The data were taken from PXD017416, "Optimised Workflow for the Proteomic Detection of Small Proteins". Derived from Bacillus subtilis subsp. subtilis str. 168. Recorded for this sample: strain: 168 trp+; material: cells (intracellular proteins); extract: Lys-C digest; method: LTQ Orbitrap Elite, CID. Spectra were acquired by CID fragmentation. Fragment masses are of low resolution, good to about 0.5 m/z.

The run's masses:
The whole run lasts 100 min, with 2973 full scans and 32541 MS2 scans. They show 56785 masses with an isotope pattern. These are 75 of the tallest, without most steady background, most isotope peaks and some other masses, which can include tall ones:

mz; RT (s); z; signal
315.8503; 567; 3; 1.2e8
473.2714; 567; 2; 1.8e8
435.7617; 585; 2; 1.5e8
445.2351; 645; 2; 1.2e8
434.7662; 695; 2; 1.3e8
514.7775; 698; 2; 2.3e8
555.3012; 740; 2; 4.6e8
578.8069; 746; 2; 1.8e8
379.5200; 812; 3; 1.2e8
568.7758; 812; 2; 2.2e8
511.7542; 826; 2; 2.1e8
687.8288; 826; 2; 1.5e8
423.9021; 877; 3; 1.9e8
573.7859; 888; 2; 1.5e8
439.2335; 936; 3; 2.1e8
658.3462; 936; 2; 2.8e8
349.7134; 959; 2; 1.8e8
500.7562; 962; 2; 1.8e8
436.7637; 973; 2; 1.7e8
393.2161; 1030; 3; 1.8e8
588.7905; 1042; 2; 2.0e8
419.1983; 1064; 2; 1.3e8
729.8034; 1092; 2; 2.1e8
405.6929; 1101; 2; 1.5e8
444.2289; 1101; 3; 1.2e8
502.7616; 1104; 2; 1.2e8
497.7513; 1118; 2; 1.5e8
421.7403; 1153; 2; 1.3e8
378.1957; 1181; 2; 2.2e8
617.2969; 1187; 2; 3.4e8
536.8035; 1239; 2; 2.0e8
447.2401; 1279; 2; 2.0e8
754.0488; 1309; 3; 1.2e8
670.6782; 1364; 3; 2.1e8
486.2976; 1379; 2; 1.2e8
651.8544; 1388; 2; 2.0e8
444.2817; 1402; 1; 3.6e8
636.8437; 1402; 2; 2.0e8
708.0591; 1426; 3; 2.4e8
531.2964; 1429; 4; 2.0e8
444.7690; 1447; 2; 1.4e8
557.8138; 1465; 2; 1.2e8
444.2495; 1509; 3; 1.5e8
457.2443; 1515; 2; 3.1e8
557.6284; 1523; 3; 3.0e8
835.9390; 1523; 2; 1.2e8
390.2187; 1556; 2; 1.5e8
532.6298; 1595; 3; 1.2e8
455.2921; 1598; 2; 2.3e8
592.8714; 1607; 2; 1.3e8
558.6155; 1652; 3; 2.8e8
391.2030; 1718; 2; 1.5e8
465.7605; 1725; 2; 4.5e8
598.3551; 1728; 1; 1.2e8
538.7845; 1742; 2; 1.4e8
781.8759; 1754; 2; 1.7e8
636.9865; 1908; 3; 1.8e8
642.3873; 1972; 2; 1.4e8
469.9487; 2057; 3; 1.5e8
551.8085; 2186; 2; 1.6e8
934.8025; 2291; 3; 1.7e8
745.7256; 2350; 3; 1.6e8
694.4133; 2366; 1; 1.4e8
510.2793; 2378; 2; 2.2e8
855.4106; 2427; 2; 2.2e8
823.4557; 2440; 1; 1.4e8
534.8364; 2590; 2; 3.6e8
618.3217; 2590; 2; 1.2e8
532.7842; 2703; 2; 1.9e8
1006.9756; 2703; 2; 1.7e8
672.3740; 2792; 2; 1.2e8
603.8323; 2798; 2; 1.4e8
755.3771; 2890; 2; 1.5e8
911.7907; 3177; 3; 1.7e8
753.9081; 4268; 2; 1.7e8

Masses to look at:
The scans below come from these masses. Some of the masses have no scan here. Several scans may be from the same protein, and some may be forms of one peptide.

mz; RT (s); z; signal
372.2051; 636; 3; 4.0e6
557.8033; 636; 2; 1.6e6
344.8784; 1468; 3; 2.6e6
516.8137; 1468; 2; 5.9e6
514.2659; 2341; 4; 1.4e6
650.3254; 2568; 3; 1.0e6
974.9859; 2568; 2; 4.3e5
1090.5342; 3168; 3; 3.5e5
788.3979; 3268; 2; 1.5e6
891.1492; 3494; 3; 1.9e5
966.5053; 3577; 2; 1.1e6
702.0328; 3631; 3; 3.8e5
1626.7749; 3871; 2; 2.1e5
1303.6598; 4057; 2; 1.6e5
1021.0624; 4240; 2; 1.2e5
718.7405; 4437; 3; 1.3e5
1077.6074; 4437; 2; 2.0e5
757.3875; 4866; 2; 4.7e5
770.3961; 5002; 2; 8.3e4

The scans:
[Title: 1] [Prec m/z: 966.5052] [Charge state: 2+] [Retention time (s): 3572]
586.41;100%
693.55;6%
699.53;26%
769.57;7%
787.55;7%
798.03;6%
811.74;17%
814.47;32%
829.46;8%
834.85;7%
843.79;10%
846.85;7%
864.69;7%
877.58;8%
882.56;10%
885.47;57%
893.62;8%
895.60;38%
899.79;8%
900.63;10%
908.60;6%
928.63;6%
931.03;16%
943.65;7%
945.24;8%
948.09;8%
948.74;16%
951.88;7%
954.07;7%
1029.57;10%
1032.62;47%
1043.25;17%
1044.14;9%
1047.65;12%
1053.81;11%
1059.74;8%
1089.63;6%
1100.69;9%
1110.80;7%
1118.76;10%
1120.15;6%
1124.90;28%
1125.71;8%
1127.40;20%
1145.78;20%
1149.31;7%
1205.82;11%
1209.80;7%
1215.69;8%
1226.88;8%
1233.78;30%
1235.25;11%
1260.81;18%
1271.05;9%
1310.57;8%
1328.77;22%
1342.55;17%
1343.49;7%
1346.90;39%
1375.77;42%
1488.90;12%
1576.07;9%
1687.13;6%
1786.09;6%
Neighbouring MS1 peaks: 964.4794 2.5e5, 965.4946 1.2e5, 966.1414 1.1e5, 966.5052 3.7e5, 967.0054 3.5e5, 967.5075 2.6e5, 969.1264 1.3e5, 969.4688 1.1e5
Sequence: IGVSSIDDLFADIPENVK, 99%
Assigned peaks:
586.41: y5
699.53: y6
769.57: b8-H2O
787.55: b8
814.47: y7
882.56: b9-H2O
885.47: y8
900.63: b9
1029.57: b10-H2O
1032.62: y9
1047.65: b10
1100.69: b11-H2O
1118.76: b11
1145.78: y10
1215.69: b12-H2O
1233.78: b12
1260.81: y11
1328.77: b13-H2O
1346.90: b13
1375.77: y12
1488.90: y13
1576.07: y14
1687.13: b16
1786.09: b17

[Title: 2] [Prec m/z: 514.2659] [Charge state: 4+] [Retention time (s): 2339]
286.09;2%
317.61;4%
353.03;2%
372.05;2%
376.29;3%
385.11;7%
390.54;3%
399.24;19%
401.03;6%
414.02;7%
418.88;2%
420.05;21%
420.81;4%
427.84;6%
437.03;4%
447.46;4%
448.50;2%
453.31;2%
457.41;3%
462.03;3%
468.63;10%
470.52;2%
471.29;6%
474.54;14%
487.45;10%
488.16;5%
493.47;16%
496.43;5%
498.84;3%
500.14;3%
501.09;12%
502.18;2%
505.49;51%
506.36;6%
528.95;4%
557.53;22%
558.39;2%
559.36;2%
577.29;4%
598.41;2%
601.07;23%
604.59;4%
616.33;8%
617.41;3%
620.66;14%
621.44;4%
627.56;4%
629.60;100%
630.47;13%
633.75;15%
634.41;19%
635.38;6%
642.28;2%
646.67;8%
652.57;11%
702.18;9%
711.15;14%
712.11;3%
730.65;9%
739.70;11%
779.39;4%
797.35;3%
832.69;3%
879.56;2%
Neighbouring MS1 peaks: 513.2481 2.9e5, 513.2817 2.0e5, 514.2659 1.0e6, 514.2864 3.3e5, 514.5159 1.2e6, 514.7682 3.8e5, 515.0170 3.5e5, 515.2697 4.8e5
Sequence: VGSFDAGYGSGYLARIVGHK, 99%
Assigned peaks:
420.05: y12+++
474.54: y13+++
493.47: y14+++
557.53: y10++
577.29: b6
601.07: y11++
616.33: b7-H2O
617.41: b7-H2O isotope
629.60: y12++
634.41: b7
635.38: b7 isotope
652.57: y19+++
711.15: y13++
739.70: y14++
797.35: b8

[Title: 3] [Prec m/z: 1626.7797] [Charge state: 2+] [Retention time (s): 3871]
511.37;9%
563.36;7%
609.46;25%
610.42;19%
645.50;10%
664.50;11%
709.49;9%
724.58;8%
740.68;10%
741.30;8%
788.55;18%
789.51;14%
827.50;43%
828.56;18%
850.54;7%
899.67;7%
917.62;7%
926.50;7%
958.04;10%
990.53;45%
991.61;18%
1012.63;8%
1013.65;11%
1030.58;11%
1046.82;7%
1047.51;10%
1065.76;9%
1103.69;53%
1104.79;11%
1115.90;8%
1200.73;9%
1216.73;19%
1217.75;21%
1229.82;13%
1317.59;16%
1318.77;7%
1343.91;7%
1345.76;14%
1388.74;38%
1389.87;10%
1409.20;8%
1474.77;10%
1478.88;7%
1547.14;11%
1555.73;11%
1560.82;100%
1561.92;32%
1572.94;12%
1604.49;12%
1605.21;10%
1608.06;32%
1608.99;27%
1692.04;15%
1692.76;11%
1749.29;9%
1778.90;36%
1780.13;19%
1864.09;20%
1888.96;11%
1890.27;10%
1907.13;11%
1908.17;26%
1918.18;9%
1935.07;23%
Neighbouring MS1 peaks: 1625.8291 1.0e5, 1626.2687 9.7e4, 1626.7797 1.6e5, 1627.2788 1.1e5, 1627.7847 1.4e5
Sequence: AAFNADTDGLAGIQQFAGDATLLYYTTDEAK with an M+1 precursor, 95%
Assigned peaks:
563.36: y5
664.50: y6
788.55: b8-H2O
827.50: y7
828.56: y7 isotope
990.53: y8
991.61: y8 isotope
1030.58: b11-NH3
1047.51: b11
1065.76: y19-H2O++
1103.69: y9
1200.73: b13-NH3
1216.73: y10
1217.75: b13
1317.59: y11 or a14
1345.76: b14
1388.74: y12
1389.87: y12 isotope
1555.73: y29++
1560.82: y14
1561.92: y14 isotope
1692.04: b17
1778.90: y16
1864.09: b19
1888.96: y17-H2O
1907.13: y17
1935.07: b20

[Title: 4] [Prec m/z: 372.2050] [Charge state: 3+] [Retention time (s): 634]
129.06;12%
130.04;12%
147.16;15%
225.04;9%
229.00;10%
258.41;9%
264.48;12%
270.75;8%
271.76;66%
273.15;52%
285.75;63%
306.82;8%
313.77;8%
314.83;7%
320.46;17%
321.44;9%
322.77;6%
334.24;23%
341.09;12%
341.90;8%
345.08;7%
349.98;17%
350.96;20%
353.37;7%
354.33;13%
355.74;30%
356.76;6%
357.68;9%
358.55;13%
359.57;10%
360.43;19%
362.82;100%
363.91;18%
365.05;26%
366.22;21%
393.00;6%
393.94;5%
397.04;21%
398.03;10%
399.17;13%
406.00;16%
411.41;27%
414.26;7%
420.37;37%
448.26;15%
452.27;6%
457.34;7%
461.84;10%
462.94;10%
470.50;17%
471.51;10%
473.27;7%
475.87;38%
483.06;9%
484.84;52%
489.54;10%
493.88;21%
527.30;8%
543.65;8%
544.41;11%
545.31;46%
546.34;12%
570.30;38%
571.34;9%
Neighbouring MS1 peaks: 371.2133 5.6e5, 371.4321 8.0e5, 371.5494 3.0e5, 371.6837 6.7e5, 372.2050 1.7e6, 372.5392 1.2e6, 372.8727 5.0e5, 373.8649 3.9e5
Sequence: HRYLPATEK, 99%
Assigned peaks:
147.16: y1
273.15: y5++
285.75: b4++
334.24: b5++
411.41: y7++ or b7-H2O++
420.37: b7++
448.26: y4
457.34: b3
475.87: b8-H2O++
484.84: b8++
489.54: y8++
527.30: y5-H2O
545.31: y5
546.34: y5 isotope
570.30: b4
571.34: b4 isotope

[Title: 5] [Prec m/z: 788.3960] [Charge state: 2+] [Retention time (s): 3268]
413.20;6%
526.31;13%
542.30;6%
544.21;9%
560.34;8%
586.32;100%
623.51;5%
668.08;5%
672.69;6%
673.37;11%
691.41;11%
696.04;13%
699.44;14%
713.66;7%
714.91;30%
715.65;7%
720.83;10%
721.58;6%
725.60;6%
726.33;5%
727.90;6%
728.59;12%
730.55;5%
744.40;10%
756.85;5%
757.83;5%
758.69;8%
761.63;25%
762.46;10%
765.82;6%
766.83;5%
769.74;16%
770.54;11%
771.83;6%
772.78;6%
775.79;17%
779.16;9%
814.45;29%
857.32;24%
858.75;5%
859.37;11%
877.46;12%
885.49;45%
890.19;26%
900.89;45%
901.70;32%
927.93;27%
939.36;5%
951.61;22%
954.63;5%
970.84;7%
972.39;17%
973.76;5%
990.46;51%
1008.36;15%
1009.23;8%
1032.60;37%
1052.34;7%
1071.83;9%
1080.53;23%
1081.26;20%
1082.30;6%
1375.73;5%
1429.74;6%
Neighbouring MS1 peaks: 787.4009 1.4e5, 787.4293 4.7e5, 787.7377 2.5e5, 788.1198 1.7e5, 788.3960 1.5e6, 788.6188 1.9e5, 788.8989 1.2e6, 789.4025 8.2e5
Against scan 1, the neutral mass is about 356.22 Da lighter. Shared peaks include scan 1's y5, y6, y7, y8, y9 and y12. Shifted by that mass: that scan's b9 to 544.21 (b5 here), b10 to 691.41 (b6 here), b12 to 877.46 (b8 here), b13 to 990.46 (b9 here), b17 to 1429.74 (b13 here).
Sequence: SIDDLFADIPENVK, 99%
Assigned peaks:
413.20: b4-H2O
526.31: b5-H2O
544.21: b5
586.32: y5
673.37: b6-H2O
691.41: b6
699.44: y6
744.40: b7-H2O
814.45: y7
859.37: b8-H2O
877.46: b8
885.49: y8
990.46: b9
1032.60: y9
1375.73: y12
1429.74: b13

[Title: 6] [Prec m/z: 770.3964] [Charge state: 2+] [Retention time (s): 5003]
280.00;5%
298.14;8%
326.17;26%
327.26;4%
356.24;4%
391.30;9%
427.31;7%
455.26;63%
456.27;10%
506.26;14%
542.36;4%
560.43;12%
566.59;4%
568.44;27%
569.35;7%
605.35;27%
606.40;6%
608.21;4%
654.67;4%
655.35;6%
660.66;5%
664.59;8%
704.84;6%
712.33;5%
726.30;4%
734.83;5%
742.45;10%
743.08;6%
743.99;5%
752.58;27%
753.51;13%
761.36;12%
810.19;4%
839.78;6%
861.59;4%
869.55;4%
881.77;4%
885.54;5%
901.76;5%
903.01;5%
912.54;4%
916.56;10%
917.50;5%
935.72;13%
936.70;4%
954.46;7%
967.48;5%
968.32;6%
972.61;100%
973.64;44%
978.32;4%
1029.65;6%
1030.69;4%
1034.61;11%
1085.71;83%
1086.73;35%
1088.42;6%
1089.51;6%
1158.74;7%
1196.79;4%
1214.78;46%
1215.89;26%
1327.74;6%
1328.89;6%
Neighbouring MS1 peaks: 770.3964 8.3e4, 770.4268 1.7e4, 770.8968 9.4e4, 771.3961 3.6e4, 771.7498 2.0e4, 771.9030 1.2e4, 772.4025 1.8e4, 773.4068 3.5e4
Sequence: none found

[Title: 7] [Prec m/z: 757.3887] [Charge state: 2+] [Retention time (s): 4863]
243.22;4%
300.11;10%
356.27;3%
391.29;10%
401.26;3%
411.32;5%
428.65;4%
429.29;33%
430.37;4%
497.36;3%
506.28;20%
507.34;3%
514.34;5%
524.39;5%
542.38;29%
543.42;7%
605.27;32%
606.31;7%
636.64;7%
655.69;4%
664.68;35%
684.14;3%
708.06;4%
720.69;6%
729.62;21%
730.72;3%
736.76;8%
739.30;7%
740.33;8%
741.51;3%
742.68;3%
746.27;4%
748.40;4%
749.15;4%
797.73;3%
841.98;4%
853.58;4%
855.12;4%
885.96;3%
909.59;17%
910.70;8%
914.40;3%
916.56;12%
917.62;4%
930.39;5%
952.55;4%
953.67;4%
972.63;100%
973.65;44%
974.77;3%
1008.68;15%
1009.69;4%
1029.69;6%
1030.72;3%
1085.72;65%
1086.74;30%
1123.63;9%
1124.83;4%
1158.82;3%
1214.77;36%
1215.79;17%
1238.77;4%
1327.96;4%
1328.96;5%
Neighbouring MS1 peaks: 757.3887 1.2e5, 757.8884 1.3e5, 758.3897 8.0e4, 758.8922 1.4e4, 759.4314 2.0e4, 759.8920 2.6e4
Sequence: EAVEITEIPAANEK, 90%
Assigned peaks:
300.11: b3
401.26: a4
411.32: b4-H2O
429.29: b4
430.37: b4 isotope
524.39: b5-H2O
542.38: b5
853.58: y8-H2O
972.63: y9
973.65: y9 isotope
1085.72: y10
1086.74: y10 isotope
1214.77: y11
1215.79: y11 isotope
1238.77: b12

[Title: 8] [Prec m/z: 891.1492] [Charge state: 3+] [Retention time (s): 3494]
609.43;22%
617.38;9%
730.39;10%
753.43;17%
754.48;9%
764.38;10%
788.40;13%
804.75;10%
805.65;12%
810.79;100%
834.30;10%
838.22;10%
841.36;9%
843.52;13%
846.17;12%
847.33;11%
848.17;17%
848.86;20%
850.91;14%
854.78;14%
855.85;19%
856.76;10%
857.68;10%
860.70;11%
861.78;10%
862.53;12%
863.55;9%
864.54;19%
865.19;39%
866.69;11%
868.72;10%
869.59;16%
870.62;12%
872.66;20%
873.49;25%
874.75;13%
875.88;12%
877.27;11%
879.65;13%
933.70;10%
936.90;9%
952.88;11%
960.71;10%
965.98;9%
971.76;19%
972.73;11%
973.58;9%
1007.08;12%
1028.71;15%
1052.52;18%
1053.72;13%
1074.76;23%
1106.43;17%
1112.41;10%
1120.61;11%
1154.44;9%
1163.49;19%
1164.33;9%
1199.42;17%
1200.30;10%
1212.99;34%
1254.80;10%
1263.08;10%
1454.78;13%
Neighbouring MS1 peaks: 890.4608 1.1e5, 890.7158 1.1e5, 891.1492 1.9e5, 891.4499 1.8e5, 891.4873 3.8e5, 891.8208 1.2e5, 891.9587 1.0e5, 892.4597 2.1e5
Sequence: LELRQLPSDASEDFVQILRNVTK, 99%
Assigned peaks:
617.38: y5
730.39: y6
753.43: b6
754.48: b6 isotope
810.79: y14++ or y21+++
843.52: y7
971.76: y8 or b17++
1052.52: b9
1053.72: b9 isotope
1106.43: b19++
1163.49: b20++
1212.99: b21++
1454.78: b13

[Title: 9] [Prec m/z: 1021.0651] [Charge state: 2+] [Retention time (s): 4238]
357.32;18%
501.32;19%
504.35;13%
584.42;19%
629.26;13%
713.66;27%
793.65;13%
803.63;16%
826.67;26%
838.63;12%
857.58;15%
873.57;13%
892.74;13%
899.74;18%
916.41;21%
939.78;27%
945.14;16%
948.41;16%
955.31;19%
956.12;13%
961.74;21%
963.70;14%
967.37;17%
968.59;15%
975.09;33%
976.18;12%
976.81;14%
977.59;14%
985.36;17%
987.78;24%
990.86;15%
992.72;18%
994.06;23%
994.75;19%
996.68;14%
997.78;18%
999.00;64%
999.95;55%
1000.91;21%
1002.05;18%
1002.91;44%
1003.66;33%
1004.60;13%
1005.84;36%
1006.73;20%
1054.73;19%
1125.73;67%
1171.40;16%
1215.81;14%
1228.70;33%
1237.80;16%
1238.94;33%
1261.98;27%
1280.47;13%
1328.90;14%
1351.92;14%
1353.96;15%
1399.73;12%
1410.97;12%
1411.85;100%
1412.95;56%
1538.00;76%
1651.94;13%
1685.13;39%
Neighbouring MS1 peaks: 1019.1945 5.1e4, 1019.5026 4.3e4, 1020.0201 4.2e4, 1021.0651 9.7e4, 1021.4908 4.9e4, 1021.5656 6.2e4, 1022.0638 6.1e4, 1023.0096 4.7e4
Sequence: LFENPSDIVSLIEAGVPIK, 99%
Assigned peaks:
357.32: y3
504.35: b4
584.42: y6 or b5-NH3
713.66: y7
803.63: b7
826.67: y8
899.74: b8-NH3
916.41: b8
939.78: y9
997.78: b9-H2O
1125.73: y11
1215.81: b11
1238.94: y12
1328.90: b12
1353.96: y13
1538.00: y15
1651.94: y16
1685.13: b16

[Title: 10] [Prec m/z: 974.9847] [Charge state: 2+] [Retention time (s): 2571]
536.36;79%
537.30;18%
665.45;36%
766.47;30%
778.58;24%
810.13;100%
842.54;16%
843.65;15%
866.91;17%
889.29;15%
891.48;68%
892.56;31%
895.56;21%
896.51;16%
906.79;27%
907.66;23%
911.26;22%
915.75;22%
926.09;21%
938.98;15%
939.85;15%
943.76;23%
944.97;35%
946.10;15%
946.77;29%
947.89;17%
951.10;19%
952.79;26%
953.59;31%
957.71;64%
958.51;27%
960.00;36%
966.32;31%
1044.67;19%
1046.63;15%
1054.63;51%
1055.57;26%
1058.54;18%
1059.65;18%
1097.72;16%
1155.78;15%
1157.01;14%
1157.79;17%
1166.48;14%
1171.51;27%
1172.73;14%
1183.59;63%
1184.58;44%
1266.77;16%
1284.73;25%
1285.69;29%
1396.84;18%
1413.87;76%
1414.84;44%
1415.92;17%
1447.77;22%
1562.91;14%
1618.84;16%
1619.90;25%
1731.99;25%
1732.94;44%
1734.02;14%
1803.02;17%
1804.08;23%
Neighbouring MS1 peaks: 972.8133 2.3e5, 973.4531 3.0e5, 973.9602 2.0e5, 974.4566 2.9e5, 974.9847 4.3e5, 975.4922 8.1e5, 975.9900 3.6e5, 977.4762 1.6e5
Sequence: RTYDEILYETYNGIAK, 99%
Assigned peaks:
536.36: b4
537.30: b4 isotope
665.45: y6
766.47: y7
778.58: b6
810.13: b13++
891.48: b7
892.56: b7 isotope
895.56: y8
966.32: parent-H2O++
1054.63: b8
1055.57: b8 isotope
1058.54: y9
1183.59: b9
1184.58: b9 isotope
1266.77: y11-H2O or b10-H2O
1284.73: y11 or b10
1413.87: y12
1414.84: y12 isotope
1447.77: b11
1618.84: b13
1731.99: b14
1803.02: b15
1804.08: b15 isotope

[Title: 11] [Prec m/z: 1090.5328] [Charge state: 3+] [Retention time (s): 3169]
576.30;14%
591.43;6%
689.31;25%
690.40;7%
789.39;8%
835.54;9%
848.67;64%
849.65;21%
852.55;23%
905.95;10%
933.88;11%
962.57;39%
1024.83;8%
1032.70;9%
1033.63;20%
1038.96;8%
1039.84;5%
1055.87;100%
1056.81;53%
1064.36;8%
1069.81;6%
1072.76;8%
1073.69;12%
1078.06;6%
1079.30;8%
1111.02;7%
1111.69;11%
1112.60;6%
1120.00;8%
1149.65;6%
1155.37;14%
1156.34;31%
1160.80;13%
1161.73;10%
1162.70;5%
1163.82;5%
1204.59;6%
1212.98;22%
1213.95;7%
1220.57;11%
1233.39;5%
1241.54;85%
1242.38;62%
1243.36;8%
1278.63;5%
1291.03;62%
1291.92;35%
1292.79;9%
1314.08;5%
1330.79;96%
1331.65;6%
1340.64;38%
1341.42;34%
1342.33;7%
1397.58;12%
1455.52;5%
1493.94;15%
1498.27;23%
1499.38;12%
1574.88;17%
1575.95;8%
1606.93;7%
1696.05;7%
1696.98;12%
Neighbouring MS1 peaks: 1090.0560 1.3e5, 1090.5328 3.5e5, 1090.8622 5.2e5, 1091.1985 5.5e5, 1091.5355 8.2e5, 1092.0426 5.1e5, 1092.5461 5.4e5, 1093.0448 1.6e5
Sequence: FQSDIVVGDAQPFGIPSAYGGPHC(+57.02)GFFAVTK, 90%
Assigned peaks:
591.43: b5
789.39: b7
848.67: y16++
933.88: y18++
1032.70: b10
1055.87: y20++
1155.37: y22++
1160.80: b11
1161.73: b11 isotope
1212.98: y23++
1220.57: y11
1241.54: y24++
1291.03: y25++
1340.64: y26++
1574.88: b15
1575.95: b15 isotope

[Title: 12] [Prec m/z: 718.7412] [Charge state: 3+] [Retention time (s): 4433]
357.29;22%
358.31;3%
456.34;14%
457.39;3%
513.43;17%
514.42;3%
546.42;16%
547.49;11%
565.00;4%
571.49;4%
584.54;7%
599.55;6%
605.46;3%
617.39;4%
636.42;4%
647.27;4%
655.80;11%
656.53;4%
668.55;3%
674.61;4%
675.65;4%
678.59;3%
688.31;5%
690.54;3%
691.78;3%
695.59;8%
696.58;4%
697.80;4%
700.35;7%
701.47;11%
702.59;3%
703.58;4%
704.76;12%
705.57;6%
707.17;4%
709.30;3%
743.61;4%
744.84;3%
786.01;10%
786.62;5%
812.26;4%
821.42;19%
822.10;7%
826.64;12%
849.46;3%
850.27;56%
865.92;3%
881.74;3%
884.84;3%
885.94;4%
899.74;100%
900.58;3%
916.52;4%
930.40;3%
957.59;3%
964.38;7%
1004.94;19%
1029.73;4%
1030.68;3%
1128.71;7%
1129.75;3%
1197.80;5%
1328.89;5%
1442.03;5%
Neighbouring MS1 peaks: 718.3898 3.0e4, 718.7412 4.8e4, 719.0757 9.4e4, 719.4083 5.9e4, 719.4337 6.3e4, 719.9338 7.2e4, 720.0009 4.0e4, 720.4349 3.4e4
Compared with scan 9, this peptide measures about 113.09 Da heavier. Shared peaks include scan 9's y3 and y8. Shifted by that mass: that scan's b4 to 617.39 (b5 here), b7 to 916.52 (b8 here), b8 to 1029.73 (b9 here), b11 to 1328.89 (b12 here), b12 to 1442.03 (b13 here).
Sequence: LLFENPSDIVSLIEAGVPIK, 99%
Assigned peaks:
357.29: y3
358.31: y3 isotope
456.34: y4
457.39: y4 isotope
513.43: y5
514.42: y5 isotope
565.00: b10++
584.54: y6
617.39: b5
655.80: b12-H2O++
695.59: y7-H2O
696.58: y7-H2O isotope
786.01: b14++
821.42: b15++
826.64: y8
850.27: b16++
899.74: b17++
916.52: b8
1004.94: b19++
1029.73: b9
1128.71: b10
1129.75: b10 isotope
1328.89: b12
1442.03: b13

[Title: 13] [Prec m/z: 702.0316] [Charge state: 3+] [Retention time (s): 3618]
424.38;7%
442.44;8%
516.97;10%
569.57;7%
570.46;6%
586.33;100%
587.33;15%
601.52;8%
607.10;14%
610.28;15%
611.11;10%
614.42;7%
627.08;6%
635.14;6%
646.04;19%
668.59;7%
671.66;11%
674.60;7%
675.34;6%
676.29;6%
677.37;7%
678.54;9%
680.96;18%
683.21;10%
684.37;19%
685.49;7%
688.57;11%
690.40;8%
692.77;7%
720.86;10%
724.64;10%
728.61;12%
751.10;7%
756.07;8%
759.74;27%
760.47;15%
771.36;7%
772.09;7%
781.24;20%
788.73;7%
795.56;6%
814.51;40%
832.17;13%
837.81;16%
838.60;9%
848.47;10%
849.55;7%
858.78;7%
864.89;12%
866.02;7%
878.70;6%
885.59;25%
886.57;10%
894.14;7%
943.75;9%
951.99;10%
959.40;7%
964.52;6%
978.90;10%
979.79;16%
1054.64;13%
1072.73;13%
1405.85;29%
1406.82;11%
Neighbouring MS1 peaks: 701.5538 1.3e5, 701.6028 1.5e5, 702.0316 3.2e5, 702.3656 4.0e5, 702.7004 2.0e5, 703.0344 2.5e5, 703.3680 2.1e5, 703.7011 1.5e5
Against scan 1, this peptide measures about 172.08 Da heavier. Shared peaks include scan 1's y5, y7 and y8. Shifted by that mass: that scan's b8 to 959.40 (b10 here), b9 to 1072.73 (b11 here), b12 to 1405.85 (b14 here).
Sequence: ATIGVSSIDDLFADIPENVK, 90%
Assigned peaks:
424.38: b5-H2O
442.44: b5
516.97: y9++
586.33: y5
587.33: y5 isotope
601.52: b12-H2O++
610.28: b12++
646.04: b13++
688.57: y12++
751.10: b15-H2O++
788.73: y14++
814.51: y7
832.17: y15++
885.59: y8
886.57: y8 isotope
959.40: b10
979.79: b19++
1054.64: b11-H2O
1072.73: b11
1405.85: b14
1406.82: b14 isotope

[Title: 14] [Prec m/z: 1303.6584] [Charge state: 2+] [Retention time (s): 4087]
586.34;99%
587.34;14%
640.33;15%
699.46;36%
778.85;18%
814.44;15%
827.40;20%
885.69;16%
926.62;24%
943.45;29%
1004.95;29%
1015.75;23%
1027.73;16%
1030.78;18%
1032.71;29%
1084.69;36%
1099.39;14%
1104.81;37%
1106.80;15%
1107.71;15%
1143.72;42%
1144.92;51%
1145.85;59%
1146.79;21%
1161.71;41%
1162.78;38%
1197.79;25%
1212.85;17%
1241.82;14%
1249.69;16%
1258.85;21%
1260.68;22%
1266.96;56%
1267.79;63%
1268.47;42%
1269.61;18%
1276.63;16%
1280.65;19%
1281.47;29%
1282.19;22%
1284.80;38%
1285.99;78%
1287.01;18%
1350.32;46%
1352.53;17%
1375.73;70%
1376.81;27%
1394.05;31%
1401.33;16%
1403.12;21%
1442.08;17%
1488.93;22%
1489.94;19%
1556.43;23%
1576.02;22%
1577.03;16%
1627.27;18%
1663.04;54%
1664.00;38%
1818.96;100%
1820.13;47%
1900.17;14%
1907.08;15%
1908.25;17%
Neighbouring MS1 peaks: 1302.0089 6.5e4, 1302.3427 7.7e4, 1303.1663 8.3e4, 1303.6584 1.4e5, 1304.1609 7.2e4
Sequence: QEMLATIGVSSIDDLFADIPENVK with an M+1 precursor, 99%
Assigned peaks:
586.34: y5
587.34: y5 isotope
699.46: y6
814.44: y7
827.40: b8-NH3
885.69: y8
926.62: b9-NH3
943.45: b9
1030.78: b10
1032.71: y9
1145.85: y10
1146.79: y10 isotope
1260.68: y11
1375.73: y12
1376.81: y12 isotope
1488.93: y13
1489.94: y13 isotope
1576.02: y14
1577.03: y14 isotope
1663.04: y15
1664.00: y15 isotope
1818.96: y17
1820.13: y17 isotope
1907.08: b18
1908.25: b18 isotope

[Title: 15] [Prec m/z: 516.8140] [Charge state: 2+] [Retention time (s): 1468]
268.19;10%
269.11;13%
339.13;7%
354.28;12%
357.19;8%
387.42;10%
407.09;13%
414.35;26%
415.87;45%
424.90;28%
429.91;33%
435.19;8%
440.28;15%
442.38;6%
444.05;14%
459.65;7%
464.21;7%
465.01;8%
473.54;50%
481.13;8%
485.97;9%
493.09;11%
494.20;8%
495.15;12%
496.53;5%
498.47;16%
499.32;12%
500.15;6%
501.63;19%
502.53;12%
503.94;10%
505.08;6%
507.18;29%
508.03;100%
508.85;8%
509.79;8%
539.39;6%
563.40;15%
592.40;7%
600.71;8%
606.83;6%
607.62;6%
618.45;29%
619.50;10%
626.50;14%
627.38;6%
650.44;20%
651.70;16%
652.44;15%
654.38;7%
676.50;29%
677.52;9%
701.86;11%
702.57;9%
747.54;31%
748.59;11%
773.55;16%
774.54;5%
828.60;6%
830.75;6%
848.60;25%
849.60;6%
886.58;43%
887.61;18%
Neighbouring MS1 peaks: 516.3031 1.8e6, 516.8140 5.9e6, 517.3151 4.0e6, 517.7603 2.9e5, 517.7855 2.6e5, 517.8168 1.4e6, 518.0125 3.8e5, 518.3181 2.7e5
Sequence: SPTALRFLK, 99%
Assigned peaks:
268.19: b3-H2O
339.13: b4-H2O
357.19: b4
415.87: y7-H2O++
424.90: y7++
442.38: a5
473.54: y8++
508.03: parent-H2O++
563.40: y4
626.50: b6
627.38: b6 isotope
676.50: y5
677.52: y5 isotope
747.54: y6
748.59: y6 isotope
773.55: b7
774.54: b7 isotope
848.60: y7
849.60: y7 isotope
886.58: b8
887.61: b8 isotope

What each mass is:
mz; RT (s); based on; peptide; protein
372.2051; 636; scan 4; HRYLPATEK; gcvPA
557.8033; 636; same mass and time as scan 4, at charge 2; HRYLPATEK; gcvPA
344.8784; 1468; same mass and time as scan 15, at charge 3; SPTALRFLK; menB
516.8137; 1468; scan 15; SPTALRFLK; menB
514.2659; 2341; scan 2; VGSFDAGYGSGYLARIVGHK; menB
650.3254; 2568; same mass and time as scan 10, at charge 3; RTYDEILYETYNGIAK; menB
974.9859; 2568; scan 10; RTYDEILYETYNGIAK; menB
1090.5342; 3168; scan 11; FQSDIVVGDAQPFGIPSAYGGPHC(+57.02)GFFAVTK; gcvPA
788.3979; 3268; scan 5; SIDDLFADIPENVK; gcvPA
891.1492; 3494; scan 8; LELRQLPSDASEDFVQILRNVTK; levE
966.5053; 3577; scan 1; IGVSSIDDLFADIPENVK; gcvPA
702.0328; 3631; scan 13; ATIGVSSIDDLFADIPENVK; gcvPA
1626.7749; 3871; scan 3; AAFNADTDGLAGIQQFAGDATLLYYTTDEAK with an M+1 precursor; menB
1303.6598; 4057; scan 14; QEMLATIGVSSIDDLFADIPENVK with an M+1 precursor; gcvPA
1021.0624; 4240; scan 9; LFENPSDIVSLIEAGVPIK; levE
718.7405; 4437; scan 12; LLFENPSDIVSLIEAGVPIK; levE
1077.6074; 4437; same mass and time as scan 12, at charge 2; LLFENPSDIVSLIEAGVPIK; levE
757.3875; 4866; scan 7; EAVEITEIPAANEK; luxS
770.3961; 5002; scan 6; unknown; -

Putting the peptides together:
- Scans 1, 4, 5, 11, 13 and 14: 6 peptides of Probable glycine dehydrogenase (decarboxylating) subunit 1 (gcvPA, P54376). These scans cover residues 3-11, 14-37 and 255-285 of its 448 residues.
- Scans 2, 3, 10 and 15: 4 peptides of 1,4-dihydroxy-2-naphthoyl-CoA synthase (menB, P23966). These scans cover residues 8-23, 145-164 and 211-250 of its 271 residues.
- Scans 8, 9 and 12: 3 peptides of PTS system fructose-specific EIIB component (levE, P26380). These scans cover residues 82-101 and 141-163 of its 163 residues.